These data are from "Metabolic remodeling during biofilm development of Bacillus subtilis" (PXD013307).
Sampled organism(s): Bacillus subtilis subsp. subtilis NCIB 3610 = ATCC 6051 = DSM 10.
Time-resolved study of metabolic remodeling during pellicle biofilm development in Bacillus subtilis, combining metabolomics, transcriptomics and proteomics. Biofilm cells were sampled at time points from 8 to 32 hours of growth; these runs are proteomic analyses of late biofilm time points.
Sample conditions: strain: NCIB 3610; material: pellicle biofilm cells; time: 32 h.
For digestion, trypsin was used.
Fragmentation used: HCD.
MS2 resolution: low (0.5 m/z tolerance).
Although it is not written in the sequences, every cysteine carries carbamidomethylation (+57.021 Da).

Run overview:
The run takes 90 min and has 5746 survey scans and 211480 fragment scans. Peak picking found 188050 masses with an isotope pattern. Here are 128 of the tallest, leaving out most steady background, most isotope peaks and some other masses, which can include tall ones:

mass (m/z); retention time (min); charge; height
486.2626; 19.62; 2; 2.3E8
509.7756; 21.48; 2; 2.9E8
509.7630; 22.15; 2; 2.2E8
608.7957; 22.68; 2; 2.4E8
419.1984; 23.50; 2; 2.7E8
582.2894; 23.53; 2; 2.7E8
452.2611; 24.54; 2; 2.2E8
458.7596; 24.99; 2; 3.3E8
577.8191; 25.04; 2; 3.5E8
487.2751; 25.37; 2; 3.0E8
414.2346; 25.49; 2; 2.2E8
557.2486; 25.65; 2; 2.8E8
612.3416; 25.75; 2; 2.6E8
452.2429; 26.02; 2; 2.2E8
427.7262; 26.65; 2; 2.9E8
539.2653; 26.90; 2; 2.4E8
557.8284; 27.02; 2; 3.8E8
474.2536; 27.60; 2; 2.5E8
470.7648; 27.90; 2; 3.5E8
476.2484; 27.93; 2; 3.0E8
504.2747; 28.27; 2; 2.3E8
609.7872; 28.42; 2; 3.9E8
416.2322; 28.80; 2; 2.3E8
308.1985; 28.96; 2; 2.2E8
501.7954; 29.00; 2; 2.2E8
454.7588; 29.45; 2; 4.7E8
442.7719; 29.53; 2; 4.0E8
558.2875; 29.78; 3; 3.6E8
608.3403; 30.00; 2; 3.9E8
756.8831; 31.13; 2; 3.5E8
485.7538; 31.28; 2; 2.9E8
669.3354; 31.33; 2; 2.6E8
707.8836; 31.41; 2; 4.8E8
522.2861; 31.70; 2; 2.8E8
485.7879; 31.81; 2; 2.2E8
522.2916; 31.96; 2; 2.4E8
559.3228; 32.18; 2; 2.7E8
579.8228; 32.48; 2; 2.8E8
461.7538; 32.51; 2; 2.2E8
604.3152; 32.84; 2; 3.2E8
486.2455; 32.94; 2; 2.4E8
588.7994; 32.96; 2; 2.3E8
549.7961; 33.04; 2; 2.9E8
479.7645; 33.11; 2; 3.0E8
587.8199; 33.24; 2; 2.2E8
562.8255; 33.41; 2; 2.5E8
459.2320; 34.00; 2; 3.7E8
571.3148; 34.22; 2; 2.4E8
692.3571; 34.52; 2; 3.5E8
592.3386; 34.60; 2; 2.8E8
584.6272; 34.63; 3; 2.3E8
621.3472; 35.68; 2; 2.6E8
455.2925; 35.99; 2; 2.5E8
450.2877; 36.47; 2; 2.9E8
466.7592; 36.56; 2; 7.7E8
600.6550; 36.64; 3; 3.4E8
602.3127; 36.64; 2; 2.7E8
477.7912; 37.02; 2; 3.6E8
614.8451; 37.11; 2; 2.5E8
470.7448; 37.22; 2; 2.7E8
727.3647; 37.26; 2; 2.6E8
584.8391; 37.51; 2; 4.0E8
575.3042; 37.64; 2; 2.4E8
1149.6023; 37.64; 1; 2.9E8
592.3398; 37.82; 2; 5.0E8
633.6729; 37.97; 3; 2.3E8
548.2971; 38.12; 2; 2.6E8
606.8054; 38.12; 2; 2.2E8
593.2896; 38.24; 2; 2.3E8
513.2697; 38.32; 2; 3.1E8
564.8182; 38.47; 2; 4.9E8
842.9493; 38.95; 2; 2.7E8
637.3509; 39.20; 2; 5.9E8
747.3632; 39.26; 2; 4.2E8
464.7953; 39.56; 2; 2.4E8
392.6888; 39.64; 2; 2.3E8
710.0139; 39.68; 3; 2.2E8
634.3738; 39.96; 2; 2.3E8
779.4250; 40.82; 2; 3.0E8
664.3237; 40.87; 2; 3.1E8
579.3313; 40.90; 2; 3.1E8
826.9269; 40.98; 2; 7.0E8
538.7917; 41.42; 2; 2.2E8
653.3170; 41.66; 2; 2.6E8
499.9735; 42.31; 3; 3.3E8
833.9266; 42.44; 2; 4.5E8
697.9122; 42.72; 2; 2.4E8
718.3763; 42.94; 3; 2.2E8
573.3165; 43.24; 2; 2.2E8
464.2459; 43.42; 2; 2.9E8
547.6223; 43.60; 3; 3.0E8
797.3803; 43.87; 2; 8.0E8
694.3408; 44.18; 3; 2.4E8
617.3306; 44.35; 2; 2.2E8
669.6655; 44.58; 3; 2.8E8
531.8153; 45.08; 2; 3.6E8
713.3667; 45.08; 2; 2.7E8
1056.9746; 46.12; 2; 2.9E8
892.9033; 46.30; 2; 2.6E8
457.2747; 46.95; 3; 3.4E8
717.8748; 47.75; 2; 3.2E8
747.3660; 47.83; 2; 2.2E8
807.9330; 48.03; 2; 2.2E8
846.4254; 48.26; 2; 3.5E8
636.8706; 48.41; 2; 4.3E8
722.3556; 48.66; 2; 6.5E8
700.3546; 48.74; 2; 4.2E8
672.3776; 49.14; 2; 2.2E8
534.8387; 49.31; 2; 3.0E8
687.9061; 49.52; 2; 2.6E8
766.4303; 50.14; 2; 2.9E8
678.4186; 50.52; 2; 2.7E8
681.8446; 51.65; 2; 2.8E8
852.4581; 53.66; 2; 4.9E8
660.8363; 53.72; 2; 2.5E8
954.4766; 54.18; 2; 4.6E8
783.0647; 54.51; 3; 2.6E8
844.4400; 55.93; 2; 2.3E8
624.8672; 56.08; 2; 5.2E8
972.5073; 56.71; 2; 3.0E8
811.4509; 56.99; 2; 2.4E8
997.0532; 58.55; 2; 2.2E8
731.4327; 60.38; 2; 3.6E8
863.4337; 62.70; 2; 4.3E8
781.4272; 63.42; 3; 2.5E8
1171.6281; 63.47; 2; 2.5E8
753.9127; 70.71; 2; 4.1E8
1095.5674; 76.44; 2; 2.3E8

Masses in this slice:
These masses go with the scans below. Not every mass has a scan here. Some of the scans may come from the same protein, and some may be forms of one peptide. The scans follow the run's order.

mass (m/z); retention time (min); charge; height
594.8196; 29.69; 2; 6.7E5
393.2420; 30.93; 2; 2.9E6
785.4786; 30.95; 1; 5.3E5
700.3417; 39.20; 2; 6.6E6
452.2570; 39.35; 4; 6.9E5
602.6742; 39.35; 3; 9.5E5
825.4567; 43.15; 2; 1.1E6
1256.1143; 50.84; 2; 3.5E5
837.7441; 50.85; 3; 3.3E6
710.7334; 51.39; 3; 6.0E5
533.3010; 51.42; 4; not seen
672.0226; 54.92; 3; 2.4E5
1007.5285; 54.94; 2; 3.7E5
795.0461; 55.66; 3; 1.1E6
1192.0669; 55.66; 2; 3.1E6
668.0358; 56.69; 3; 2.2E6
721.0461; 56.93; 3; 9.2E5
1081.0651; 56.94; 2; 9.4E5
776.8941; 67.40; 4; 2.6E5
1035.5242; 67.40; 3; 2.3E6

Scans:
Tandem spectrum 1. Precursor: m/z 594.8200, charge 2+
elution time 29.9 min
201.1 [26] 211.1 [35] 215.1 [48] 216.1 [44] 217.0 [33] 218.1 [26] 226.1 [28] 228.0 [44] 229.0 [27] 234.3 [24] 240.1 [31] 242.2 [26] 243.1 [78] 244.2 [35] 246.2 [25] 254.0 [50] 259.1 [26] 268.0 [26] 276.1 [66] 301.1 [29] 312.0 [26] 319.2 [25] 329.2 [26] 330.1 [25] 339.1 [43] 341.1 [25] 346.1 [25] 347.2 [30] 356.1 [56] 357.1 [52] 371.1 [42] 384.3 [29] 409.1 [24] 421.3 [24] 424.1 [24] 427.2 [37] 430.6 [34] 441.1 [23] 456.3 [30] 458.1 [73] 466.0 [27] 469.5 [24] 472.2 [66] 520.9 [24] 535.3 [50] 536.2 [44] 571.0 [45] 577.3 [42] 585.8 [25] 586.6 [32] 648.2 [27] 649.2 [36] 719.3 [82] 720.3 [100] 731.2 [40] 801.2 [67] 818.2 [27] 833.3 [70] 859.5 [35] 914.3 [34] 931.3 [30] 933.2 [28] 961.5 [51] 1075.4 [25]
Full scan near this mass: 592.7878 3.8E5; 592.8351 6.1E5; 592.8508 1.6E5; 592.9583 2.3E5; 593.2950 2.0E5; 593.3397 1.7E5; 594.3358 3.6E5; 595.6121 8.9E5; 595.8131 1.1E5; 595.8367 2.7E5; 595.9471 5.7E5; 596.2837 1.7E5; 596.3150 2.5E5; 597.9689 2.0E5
Explained peaks:
719.3  y7
931.3  y9
571.0  b5
226.1  y2-H2O
329.2  a3
339.1  b3-H2O or y3-H2O
585.8  prec-H2O^2+
Proposed sequence: QEVITGGM(ox)IPK (0.90)
From: Acetylglutamate kinase (argB, P68729)

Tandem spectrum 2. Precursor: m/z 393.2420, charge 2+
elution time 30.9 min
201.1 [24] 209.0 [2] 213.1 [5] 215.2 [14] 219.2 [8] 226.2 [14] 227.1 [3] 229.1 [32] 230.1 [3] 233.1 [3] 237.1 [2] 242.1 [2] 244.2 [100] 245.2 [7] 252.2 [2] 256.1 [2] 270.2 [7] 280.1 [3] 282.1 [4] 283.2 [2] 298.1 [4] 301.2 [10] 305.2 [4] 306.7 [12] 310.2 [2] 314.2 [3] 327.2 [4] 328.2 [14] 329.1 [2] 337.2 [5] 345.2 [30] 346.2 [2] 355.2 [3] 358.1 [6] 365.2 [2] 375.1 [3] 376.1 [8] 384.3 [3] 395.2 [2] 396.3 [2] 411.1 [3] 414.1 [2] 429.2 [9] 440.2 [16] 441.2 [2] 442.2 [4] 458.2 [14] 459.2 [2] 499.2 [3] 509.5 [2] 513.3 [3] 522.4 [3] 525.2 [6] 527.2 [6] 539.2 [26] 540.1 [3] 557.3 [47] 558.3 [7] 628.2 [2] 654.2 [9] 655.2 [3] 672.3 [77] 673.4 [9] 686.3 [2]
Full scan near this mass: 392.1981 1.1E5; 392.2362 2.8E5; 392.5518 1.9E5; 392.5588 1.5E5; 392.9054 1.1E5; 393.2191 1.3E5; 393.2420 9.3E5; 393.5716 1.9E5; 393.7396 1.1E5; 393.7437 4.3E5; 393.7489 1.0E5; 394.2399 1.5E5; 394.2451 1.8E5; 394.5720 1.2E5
Explained peaks:
244.2  y2
345.2  y3
458.2  y4
557.3  y5
672.3  y6
229.1  b2
328.2  b3
226.2  y2-H2O
440.2  y4-H2O
310.2  b3-H2O
201.1  a2
459.2  y4 M+1
558.3  y5 M+1
673.4  y6 M+1
Proposed sequence: LDVLTPK (0.99)
From: Acetylglutamate kinase (argB, P68729)

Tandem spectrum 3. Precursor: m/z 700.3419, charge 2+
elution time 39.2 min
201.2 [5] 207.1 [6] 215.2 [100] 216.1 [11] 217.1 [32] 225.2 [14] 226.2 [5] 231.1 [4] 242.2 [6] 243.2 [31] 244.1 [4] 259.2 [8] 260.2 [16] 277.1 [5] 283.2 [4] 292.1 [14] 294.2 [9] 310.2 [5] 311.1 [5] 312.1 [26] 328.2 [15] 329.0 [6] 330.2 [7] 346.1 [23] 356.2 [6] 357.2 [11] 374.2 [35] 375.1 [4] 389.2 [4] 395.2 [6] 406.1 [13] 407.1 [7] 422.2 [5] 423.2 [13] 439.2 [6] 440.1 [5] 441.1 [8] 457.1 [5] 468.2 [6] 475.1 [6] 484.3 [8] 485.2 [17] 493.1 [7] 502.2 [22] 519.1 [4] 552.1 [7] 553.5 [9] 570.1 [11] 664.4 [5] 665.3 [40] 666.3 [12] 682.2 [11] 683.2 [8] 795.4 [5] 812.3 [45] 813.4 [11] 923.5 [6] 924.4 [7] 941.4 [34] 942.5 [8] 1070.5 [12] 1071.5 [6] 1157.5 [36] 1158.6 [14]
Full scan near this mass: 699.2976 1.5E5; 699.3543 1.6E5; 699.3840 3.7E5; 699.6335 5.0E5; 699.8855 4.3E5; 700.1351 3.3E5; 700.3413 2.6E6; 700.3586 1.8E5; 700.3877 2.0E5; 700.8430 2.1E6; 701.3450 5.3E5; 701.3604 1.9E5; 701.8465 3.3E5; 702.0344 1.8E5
Explained peaks:
260.2  y2
374.2  y3
502.2  y4
665.3  y5
812.3  y6
941.4  y7
1070.5  y8
1157.5  y9
243.2  b2
330.2  b3
242.2  y2-H2O
356.2  y3-H2O
357.2  y3-NH3
484.3  y4-H2O
485.2  y4-NH3
795.4  y6-NH3
923.5  y7-H2O
924.4  y7-NH3
225.2  b2-H2O
312.1  b3-H2O
441.1  b4-H2O
215.2  a2
375.1  y3 M+1
666.3  y5 M+1
813.4  y6 M+1
942.5  y7 M+1
1071.5  y8 M+1
1158.6  y9 M+1
Proposed sequence: ELSEEFYQNLK (0.99)
From: Acetylglutamate kinase (argB, P68729)

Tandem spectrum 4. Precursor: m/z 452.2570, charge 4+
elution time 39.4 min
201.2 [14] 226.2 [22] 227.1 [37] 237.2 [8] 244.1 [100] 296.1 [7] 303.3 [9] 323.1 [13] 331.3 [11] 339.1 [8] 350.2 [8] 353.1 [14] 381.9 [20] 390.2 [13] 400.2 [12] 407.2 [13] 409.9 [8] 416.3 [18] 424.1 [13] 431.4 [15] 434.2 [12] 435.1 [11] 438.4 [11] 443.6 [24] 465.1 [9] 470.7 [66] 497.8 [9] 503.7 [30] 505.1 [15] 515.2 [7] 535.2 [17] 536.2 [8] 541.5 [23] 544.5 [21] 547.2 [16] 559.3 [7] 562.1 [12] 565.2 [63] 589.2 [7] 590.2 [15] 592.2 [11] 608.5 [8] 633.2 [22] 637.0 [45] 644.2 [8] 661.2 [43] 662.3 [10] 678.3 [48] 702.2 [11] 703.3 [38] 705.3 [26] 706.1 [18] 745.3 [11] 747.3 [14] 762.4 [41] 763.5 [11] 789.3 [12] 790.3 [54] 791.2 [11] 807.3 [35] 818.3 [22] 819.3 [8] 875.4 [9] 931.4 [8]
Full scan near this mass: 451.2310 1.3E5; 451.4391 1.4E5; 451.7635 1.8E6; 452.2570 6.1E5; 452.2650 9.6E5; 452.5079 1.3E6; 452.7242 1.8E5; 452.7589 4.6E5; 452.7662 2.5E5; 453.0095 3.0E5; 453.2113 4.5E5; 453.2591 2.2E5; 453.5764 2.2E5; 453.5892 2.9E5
Explained peaks:
303.3  y2
416.3  y3
547.2  y4
661.2  y5
331.3  y5^2+
762.4  y6
875.4  y7
608.5  y11^2+
637.0  y12^2+
470.7  y13^3+
565.2  y16^3+
296.1  b6^2+
353.1  b8^2+
931.4  b10
644.2  y5-NH3
745.3  y6-NH3
705.3  b8 or y13^2+
662.3  y5 M+1
763.5  y6 M+1
Proposed sequence: LAIVHGGGPEITNMLKR (0.99)
From: Acetylglutamate kinase (argB, P68729)

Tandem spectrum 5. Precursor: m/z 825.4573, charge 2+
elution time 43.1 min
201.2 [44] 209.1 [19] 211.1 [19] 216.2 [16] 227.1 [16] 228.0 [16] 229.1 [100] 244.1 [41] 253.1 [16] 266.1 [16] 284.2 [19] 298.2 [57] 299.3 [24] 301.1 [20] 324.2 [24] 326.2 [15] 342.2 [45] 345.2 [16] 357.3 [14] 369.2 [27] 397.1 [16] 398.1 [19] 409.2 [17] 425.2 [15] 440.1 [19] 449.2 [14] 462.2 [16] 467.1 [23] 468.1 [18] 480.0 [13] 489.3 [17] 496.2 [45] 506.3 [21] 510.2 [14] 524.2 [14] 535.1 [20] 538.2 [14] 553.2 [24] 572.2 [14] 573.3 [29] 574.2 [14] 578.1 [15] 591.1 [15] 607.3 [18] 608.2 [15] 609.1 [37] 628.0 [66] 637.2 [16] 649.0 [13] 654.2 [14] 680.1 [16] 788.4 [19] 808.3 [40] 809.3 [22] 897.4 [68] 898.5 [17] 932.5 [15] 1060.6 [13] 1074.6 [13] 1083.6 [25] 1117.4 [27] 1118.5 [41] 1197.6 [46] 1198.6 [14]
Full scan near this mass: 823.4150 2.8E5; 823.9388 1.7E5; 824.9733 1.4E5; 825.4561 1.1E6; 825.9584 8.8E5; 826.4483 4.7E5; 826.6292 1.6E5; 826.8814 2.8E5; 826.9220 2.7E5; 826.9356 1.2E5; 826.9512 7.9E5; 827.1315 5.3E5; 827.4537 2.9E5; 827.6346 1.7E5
Explained peaks:
298.2  b3
573.3  b6-H2O
369.2  a4
506.3  a5
574.2  b6-H2O M+1
Proposed sequence: LAIVHGGGPEITNMLK (0.45); else anything else (0.55)
From: Acetylglutamate kinase (argB, P68729), if the peptide is right

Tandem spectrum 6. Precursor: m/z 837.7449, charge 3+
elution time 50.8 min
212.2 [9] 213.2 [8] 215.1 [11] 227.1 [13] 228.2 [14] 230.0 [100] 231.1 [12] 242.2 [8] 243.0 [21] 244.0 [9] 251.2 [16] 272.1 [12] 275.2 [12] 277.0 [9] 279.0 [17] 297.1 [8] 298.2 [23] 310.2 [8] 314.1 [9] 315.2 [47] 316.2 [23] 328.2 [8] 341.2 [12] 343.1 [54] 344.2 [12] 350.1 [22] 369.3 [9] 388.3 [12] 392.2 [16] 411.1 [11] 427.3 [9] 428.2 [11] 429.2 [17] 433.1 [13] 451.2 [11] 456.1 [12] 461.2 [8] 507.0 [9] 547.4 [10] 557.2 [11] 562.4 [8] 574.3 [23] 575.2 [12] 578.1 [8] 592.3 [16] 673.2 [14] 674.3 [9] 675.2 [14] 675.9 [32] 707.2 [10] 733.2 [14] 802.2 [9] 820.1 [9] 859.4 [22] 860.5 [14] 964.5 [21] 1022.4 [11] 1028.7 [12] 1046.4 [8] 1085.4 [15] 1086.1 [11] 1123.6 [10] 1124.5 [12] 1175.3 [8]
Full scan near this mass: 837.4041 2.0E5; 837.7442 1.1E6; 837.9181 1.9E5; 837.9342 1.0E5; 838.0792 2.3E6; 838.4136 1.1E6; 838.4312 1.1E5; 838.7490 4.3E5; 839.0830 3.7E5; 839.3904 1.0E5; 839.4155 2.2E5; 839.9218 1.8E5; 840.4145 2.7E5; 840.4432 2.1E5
Explained peaks:
275.2  y2
388.3  y3
574.3  y5
673.2  y6
859.4  y8
1022.4  y9
1123.6  y10
562.4  y10^2+
1028.7  y18^2+
230.0  b3
343.1  b4
456.1  b5
328.2  y6-H2O^2+
315.2  a4
428.2  a5
557.2  a6 or y5-NH3
860.5  y8 M+1
Proposed sequence: DGGLLEADYLDPETYGEVGEIKK (0.99)
From: Acetylglutamate kinase (argB, P68729)

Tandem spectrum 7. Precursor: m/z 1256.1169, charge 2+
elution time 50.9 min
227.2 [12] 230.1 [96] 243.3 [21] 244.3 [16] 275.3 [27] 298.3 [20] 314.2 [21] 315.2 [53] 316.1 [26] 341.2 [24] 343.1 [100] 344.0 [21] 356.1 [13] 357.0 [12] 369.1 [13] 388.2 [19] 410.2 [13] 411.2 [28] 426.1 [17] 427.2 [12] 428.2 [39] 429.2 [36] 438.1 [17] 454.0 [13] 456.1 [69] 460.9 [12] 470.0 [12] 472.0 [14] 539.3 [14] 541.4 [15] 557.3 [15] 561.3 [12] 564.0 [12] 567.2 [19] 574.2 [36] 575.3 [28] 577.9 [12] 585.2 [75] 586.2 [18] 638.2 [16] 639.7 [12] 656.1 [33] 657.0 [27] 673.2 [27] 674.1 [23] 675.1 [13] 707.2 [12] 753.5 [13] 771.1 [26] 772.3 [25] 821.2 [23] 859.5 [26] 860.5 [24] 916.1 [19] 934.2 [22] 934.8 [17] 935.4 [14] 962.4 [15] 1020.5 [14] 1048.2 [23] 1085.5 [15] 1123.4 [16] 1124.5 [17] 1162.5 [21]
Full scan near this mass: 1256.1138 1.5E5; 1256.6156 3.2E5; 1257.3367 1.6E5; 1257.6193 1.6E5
Same neutral mass as scan 6, in a different charge state and at about the same time. The peaks in common include scan 6's b4, b5, y2, y3, y5, y6, y8 and y10.
Explained peaks:
275.3  y2
388.2  y3
574.2  y5
673.2  y6
859.5  y8
1123.4  y10
230.1  b3
343.1  b4
456.1  b5
585.2  b6
656.1  b7
771.1  b8
934.2  b9
1162.5  b11
438.1  b5-H2O
567.2  b6-H2O
638.2  b7-H2O
428.2  a5
557.3  a6 or y5-NH3
586.2  b6 M+1
Proposed sequence: DGGLLEADYLDPETYGEVGEIKK (0.99)
From: Acetylglutamate kinase (argB, P68729)

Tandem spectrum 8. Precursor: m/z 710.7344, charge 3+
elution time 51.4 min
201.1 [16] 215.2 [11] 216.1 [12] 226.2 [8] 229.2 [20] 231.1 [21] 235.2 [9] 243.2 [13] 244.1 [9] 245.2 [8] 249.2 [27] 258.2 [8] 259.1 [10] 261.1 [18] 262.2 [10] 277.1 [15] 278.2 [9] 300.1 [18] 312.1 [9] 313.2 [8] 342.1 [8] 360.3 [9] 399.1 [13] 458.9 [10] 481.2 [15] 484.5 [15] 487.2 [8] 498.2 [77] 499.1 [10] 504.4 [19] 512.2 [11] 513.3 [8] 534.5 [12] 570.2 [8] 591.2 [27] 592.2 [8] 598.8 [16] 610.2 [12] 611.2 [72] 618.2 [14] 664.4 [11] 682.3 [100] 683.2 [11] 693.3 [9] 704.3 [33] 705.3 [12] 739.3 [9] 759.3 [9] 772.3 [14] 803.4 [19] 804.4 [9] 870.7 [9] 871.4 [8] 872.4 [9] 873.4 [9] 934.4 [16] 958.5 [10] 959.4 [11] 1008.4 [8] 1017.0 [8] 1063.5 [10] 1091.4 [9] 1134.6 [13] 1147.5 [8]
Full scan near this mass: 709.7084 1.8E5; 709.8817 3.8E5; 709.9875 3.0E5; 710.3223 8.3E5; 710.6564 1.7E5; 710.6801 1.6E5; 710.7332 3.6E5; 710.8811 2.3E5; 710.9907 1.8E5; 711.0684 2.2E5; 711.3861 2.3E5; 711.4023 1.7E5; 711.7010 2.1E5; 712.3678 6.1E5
Explained peaks:
261.1  y2
360.3  y3
591.2  y6
704.3  y7
803.4  y8
934.4  y9
1063.5  y10
1134.6  y11
682.3  y13^2+
534.5  b10^2+
598.8  b11^2+
664.4  b12^2+
342.1  y3-H2O
487.2  y5-NH3
592.2  y6 M+1
705.3  y7 M+1
804.4  y8 M+1
Proposed sequence: KTTKPVLEVAEMVLSGSVNK (0.99)
From: Acetylglutamate kinase (argB, P68729)

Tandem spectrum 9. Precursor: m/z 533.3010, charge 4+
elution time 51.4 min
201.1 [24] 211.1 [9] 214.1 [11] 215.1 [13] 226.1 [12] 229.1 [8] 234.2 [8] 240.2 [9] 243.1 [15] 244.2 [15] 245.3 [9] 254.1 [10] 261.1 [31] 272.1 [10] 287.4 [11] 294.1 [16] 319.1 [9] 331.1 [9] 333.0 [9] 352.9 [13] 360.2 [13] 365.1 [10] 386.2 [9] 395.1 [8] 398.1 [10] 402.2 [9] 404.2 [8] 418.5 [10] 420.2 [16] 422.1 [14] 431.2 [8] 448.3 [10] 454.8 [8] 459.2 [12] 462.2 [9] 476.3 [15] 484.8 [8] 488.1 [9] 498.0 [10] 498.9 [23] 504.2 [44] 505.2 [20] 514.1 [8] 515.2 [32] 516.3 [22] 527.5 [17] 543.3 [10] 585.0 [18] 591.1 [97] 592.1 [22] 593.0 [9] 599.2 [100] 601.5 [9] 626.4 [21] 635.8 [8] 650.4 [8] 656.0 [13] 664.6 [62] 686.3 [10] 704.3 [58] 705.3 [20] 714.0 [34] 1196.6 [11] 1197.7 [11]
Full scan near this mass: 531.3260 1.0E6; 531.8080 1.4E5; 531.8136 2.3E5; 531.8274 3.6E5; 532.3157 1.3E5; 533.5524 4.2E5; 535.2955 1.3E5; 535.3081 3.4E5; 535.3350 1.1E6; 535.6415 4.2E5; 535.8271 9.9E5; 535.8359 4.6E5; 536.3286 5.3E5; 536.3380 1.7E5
Same neutral mass as scan 8, at another charge and at about the same time. The peaks in common include that scan's b11^2+, b12^2+, y2, y3, y6 and y7.
Explained peaks:
261.1  y2
360.2  y3
504.2  y5
591.1  y6
704.3  y7
352.9  y7^2+
402.2  y8^2+
331.1  b3
459.2  b4
498.9  b9^2+
1196.6  b11
599.2  b11^2+
664.6  b12^2+
714.0  b13^2+
514.1  b14^3+
243.1  y2-H2O
686.3  y7-H2O
431.2  a4
505.2  y5 M+1
592.1  y6 M+1
705.3  y7 M+1
Proposed sequence: KTTKPVLEVAEMVLSGSVNK (0.99)
From: Acetylglutamate kinase (argB, P68729)

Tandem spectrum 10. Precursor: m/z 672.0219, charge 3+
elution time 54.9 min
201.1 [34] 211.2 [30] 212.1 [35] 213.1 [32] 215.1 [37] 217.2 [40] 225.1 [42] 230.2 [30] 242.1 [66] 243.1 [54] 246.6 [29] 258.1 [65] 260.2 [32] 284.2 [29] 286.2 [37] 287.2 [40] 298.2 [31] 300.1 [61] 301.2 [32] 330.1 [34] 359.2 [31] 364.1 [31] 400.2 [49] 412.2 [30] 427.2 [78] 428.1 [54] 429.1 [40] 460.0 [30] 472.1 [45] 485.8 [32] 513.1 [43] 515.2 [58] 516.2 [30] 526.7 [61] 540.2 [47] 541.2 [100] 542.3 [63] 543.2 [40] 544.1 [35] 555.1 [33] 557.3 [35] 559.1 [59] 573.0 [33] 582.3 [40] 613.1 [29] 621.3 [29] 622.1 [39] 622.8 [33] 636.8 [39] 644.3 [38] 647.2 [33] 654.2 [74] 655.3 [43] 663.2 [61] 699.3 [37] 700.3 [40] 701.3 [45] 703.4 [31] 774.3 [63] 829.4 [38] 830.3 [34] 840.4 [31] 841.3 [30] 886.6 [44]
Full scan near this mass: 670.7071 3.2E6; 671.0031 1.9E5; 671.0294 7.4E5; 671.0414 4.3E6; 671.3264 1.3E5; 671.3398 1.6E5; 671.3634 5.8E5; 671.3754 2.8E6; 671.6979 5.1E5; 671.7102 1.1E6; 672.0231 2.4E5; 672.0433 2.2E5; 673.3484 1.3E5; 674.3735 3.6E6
Explained peaks:
703.4  y7
774.3  y8
701.3  y15^2+
215.1  b2
613.1  b6
621.3  b13^2+
Proposed sequence: TLNVNADLAASAVAGALEADK (0.90)
From: Acetylglutamate kinase (argB, P68729)

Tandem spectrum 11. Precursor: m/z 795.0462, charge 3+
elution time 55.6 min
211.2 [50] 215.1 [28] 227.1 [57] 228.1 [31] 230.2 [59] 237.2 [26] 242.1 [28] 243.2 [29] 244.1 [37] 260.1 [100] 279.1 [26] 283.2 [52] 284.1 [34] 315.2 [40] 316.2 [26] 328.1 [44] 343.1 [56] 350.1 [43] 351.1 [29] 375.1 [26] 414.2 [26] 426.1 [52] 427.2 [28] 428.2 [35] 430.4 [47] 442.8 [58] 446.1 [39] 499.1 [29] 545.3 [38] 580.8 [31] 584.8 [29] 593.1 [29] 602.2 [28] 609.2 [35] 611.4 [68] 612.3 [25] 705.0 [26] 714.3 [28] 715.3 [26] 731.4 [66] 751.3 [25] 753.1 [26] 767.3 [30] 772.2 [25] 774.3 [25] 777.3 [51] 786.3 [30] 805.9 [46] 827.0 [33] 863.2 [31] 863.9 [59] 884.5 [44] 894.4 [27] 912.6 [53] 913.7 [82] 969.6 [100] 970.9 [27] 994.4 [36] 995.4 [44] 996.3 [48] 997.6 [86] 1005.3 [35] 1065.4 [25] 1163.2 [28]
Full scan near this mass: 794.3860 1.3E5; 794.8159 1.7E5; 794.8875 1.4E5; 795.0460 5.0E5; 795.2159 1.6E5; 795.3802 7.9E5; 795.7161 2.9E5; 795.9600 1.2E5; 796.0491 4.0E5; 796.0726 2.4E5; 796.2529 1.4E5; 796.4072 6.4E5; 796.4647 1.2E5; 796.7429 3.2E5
Compared with scan 6, this peptide measures about 128.10 Da lighter. The peaks in common include that scan's b3 and b4. Moved by the same mass: that scan's y3 to 260.1 (y2 here), y5 to 446.1 (y4 here), y6 to 545.3 (y5 here), y8 to 731.4 (y7 here), y9 to 894.4 (y8 here).
Explained peaks:
260.1  y2
446.1  y4
545.3  y5
731.4  y7
894.4  y8
995.4  y9
611.4  y11^2+
230.2  b3
343.1  b4
827.0  b15^2+
969.6  b18^2+
242.1  y2-H2O
243.2  y2-NH3
714.3  y7-NH3
602.2  y11-H2O^2+
Proposed sequence: DGGLLEADYLDPETYGEVGEIK (0.90)
From: Acetylglutamate kinase (argB, P68729)

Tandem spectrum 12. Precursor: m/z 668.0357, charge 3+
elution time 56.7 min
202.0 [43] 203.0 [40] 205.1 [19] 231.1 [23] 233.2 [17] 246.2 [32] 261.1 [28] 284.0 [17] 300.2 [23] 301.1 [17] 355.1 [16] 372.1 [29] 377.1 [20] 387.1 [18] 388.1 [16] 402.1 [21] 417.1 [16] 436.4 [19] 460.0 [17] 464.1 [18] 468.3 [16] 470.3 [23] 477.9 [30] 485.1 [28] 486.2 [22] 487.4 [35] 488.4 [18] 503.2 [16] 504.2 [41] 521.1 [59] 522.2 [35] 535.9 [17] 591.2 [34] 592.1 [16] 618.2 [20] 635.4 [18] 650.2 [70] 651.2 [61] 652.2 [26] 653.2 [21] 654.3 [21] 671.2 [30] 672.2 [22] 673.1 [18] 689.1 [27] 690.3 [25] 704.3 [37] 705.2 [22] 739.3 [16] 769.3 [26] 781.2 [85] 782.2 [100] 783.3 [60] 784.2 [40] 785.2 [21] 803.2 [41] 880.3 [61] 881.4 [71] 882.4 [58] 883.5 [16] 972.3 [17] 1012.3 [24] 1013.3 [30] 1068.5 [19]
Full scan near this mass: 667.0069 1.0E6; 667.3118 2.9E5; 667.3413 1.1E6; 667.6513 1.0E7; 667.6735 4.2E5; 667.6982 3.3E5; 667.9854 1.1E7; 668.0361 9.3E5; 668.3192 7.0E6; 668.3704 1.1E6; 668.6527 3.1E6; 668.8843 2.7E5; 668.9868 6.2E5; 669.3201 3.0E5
Compared with scan 9, the neutral mass is about 128.09 Da lighter. Recurring here: that scan's y2, y5, y6 and y7. Shifted by that mass, divided by the ion's charge: that scan's b11 to 1068.5 (b10 here), b13^2+ to 650.2 (b12^2+ here).
Explained peaks:
261.1  y2
504.2  y5
591.2  y6
704.3  y7
803.2  y8
470.3  b9^2+
1068.5  b10
650.2  b12^2+
769.3  b7 or b15-H2O^2+
592.1  y6 M+1
705.2  y7 M+1
Proposed sequence: TTKPVLEVAEMVLSGSVNK (0.99)
From: Acetylglutamate kinase (argB, P68729)

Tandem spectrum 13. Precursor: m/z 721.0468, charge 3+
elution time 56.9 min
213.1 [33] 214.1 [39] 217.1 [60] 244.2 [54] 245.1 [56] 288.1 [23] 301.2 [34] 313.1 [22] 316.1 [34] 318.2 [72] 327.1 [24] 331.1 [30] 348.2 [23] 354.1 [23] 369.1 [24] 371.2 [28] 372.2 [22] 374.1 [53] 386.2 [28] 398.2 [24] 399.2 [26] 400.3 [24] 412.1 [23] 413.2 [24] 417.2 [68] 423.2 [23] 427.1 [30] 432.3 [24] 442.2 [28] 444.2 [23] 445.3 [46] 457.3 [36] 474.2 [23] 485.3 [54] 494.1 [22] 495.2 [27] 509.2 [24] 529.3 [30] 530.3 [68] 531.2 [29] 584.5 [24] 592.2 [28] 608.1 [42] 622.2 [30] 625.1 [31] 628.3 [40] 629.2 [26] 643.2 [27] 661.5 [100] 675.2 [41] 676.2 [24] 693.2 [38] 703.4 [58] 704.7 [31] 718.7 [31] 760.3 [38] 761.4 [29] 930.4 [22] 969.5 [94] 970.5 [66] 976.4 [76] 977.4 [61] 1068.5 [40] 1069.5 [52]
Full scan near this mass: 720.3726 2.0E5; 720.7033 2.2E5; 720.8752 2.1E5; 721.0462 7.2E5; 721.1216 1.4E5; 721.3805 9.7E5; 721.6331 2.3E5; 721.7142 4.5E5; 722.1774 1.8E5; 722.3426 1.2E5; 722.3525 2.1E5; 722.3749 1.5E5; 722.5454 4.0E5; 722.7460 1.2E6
Explained peaks:
318.2  y3
417.2  y4
530.3  y5
661.5  y6
445.3  y8^2+
976.4  y9
703.4  y13^2+
214.1  b2
301.2  b3
485.3  b5
643.2  b7
399.2  y4-H2O
529.3  y10-H2O^2+
584.5  b12-H2O^2+
760.3  y14^2+ or y7
531.2  y5 M+1
Proposed sequence: VNSALSALSDQVSEVMIVNGK (0.99)
From: Acetylglutamate kinase (argB, P68729)

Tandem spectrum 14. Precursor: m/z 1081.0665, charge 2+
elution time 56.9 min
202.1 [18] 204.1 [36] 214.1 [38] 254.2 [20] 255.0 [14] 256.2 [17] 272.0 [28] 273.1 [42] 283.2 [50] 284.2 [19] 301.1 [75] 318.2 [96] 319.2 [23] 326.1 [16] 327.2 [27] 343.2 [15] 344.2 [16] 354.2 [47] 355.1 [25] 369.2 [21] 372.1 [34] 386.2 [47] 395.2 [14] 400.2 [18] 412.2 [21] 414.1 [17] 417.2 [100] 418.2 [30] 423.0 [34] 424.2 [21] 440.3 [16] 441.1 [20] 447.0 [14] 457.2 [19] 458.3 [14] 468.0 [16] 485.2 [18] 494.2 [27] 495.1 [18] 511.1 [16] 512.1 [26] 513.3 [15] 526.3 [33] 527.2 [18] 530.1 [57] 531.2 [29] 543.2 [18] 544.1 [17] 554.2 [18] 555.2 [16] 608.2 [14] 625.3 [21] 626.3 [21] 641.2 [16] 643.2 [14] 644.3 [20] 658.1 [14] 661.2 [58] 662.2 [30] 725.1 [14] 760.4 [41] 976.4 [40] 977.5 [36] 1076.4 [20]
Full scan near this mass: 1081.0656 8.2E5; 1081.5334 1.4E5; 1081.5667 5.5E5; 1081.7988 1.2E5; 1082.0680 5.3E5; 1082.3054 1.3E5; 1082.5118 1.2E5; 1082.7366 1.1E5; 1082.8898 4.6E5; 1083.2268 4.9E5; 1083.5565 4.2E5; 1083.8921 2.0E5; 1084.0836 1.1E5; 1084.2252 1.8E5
The same neutral mass as scan 13, at another charge and at about the same time. Recurring here: that scan's b3, b5, b7, y3, y4, y5, y6 and y9.
Explained peaks:
204.1  y2
318.2  y3
417.2  y4
530.1  y5
661.2  y6
760.4  y7
976.4  y9
214.1  b2
301.1  b3
372.1  b4
485.2  b5
643.2  b7
400.2  y4-NH3
644.3  y6-NH3
283.2  b3-H2O
354.2  b4-H2O
554.2  b6-H2O
625.3  b7-H2O
626.3  b7-NH3
273.1  a3
344.2  a4
457.2  a5
418.2  y4 M+1
662.2  y6 M+1
Proposed sequence: VNSALSALSDQVSEVMIVNGK (0.99)
From: Acetylglutamate kinase (argB, P68729)

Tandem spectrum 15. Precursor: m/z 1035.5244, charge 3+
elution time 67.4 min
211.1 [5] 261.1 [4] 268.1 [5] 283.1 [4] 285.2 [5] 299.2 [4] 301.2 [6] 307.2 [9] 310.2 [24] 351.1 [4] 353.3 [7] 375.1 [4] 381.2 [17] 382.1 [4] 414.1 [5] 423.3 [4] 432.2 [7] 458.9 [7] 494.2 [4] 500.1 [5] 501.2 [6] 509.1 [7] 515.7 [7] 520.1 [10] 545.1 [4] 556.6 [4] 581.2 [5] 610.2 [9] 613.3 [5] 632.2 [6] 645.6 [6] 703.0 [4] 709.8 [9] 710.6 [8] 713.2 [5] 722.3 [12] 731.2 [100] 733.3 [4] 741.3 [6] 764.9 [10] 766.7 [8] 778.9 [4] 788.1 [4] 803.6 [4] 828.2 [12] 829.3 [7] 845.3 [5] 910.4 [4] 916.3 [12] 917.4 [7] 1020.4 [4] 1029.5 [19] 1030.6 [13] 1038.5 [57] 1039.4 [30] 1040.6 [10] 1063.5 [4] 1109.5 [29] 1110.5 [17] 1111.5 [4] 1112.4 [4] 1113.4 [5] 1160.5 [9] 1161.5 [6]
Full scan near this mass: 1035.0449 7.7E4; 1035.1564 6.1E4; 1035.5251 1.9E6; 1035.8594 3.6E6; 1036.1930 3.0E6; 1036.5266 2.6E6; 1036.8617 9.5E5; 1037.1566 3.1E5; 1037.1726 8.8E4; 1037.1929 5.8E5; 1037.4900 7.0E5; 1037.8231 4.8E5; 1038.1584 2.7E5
Explained peaks:
307.2  y2
509.1  y4
610.2  y5
741.3  y6
828.2  y7
1038.5  y9
1109.5  y10
709.8  y13^2+
766.7  y14^2+
414.1  b4
501.2  b5
632.2  b6
845.3  b8
423.3  b8^2+
916.3  b9
1029.5  b10
1160.5  b11
1020.4  y9-H2O
211.1  b2-NH3
722.3  b14-NH3^2+ or b14-H2O^2+
731.2  b14^2+ or b7
829.3  y7 M+1
917.4  b9 M+1
1030.6  b10 M+1
1039.4  y9 M+1
1110.5  y10 M+1
1161.5  b11 M+1
Proposed sequence: KVDASMVNALMENGIIPVIAPLSMTSDCK (0.99)
From: Acetylglutamate kinase (argB, P68729)

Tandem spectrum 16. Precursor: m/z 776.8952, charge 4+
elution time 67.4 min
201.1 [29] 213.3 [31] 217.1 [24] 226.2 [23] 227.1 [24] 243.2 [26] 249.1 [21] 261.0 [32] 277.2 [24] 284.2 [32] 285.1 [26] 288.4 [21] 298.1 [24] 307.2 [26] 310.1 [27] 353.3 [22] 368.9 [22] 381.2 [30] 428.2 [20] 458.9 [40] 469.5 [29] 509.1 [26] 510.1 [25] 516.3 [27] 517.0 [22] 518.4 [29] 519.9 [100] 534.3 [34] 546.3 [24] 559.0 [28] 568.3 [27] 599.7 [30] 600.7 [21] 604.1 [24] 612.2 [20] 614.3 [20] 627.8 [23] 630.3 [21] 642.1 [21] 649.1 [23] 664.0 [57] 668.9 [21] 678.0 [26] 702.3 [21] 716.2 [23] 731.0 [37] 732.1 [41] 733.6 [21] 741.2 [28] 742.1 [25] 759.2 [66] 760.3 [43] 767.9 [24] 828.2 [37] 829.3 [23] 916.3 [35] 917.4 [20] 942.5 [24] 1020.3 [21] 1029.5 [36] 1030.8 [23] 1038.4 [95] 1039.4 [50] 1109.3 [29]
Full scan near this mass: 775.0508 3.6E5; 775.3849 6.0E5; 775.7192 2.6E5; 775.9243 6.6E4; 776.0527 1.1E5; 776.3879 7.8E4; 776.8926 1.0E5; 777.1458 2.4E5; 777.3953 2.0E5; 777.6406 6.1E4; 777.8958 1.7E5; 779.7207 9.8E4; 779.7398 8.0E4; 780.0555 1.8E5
The same neutral mass as scan 15, at another charge and at about the same time. Recurring here: that scan's b9, b10, y2, y4, y6, y7, y9 and y10.
Explained peaks:
307.2  y2
509.1  y4
741.2  y6
828.2  y7
1038.4  y9
519.9  y9^2+
1109.3  y10
916.3  b9
458.9  b9^2+
1029.5  b10
702.3  b13^2+
731.0  b14^2+
1020.3  y9-H2O
614.3  b6-H2O
829.3  y7 M+1
917.4  b9 M+1
1039.4  y9 M+1
Proposed sequence: KVDASMVNALMENGIIPVIAPLSMTSDCK (0.90)
From: Acetylglutamate kinase (argB, P68729)

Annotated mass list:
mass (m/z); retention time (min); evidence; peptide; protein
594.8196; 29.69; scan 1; QEVITGGM(ox)IPK; argB
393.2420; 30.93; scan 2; LDVLTPK; argB
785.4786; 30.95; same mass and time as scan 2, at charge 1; LDVLTPK; argB
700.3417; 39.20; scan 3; ELSEEFYQNLK; argB
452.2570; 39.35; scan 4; LAIVHGGGPEITNMLKR; argB
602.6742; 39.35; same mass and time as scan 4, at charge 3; LAIVHGGGPEITNMLKR; argB
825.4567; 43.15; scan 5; LAIVHGGGPEITNMLK (only a guess); argB, if the peptide is right
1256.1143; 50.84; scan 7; DGGLLEADYLDPETYGEVGEIKK; argB
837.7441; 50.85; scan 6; DGGLLEADYLDPETYGEVGEIKK; argB
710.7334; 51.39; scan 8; KTTKPVLEVAEMVLSGSVNK; argB
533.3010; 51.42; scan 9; KTTKPVLEVAEMVLSGSVNK; argB
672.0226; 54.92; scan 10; TLNVNADLAASAVAGALEADK; argB
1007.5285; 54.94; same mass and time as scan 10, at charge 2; TLNVNADLAASAVAGALEADK; argB
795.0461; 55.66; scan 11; DGGLLEADYLDPETYGEVGEIK; argB
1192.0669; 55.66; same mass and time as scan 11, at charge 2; DGGLLEADYLDPETYGEVGEIK; argB
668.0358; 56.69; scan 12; TTKPVLEVAEMVLSGSVNK; argB
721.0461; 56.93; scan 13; VNSALSALSDQVSEVMIVNGK; argB
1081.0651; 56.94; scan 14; VNSALSALSDQVSEVMIVNGK; argB
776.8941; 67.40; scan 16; KVDASMVNALMENGIIPVIAPLSMTSDCK; argB
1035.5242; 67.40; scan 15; KVDASMVNALMENGIIPVIAPLSMTSDCK; argB

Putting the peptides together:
- Scans 1, 2, 3, 4, 6, 7, 8, 9, 10, 11, 12, 13, 14, 15 and 16: 11 peptides of Acetylglutamate kinase (argB, P68729). These scans cover residues 16-26, 35-51, 64-83, 103-174, 191-197 and 205-236 of its 258 residues. Scan 5 may belong here too.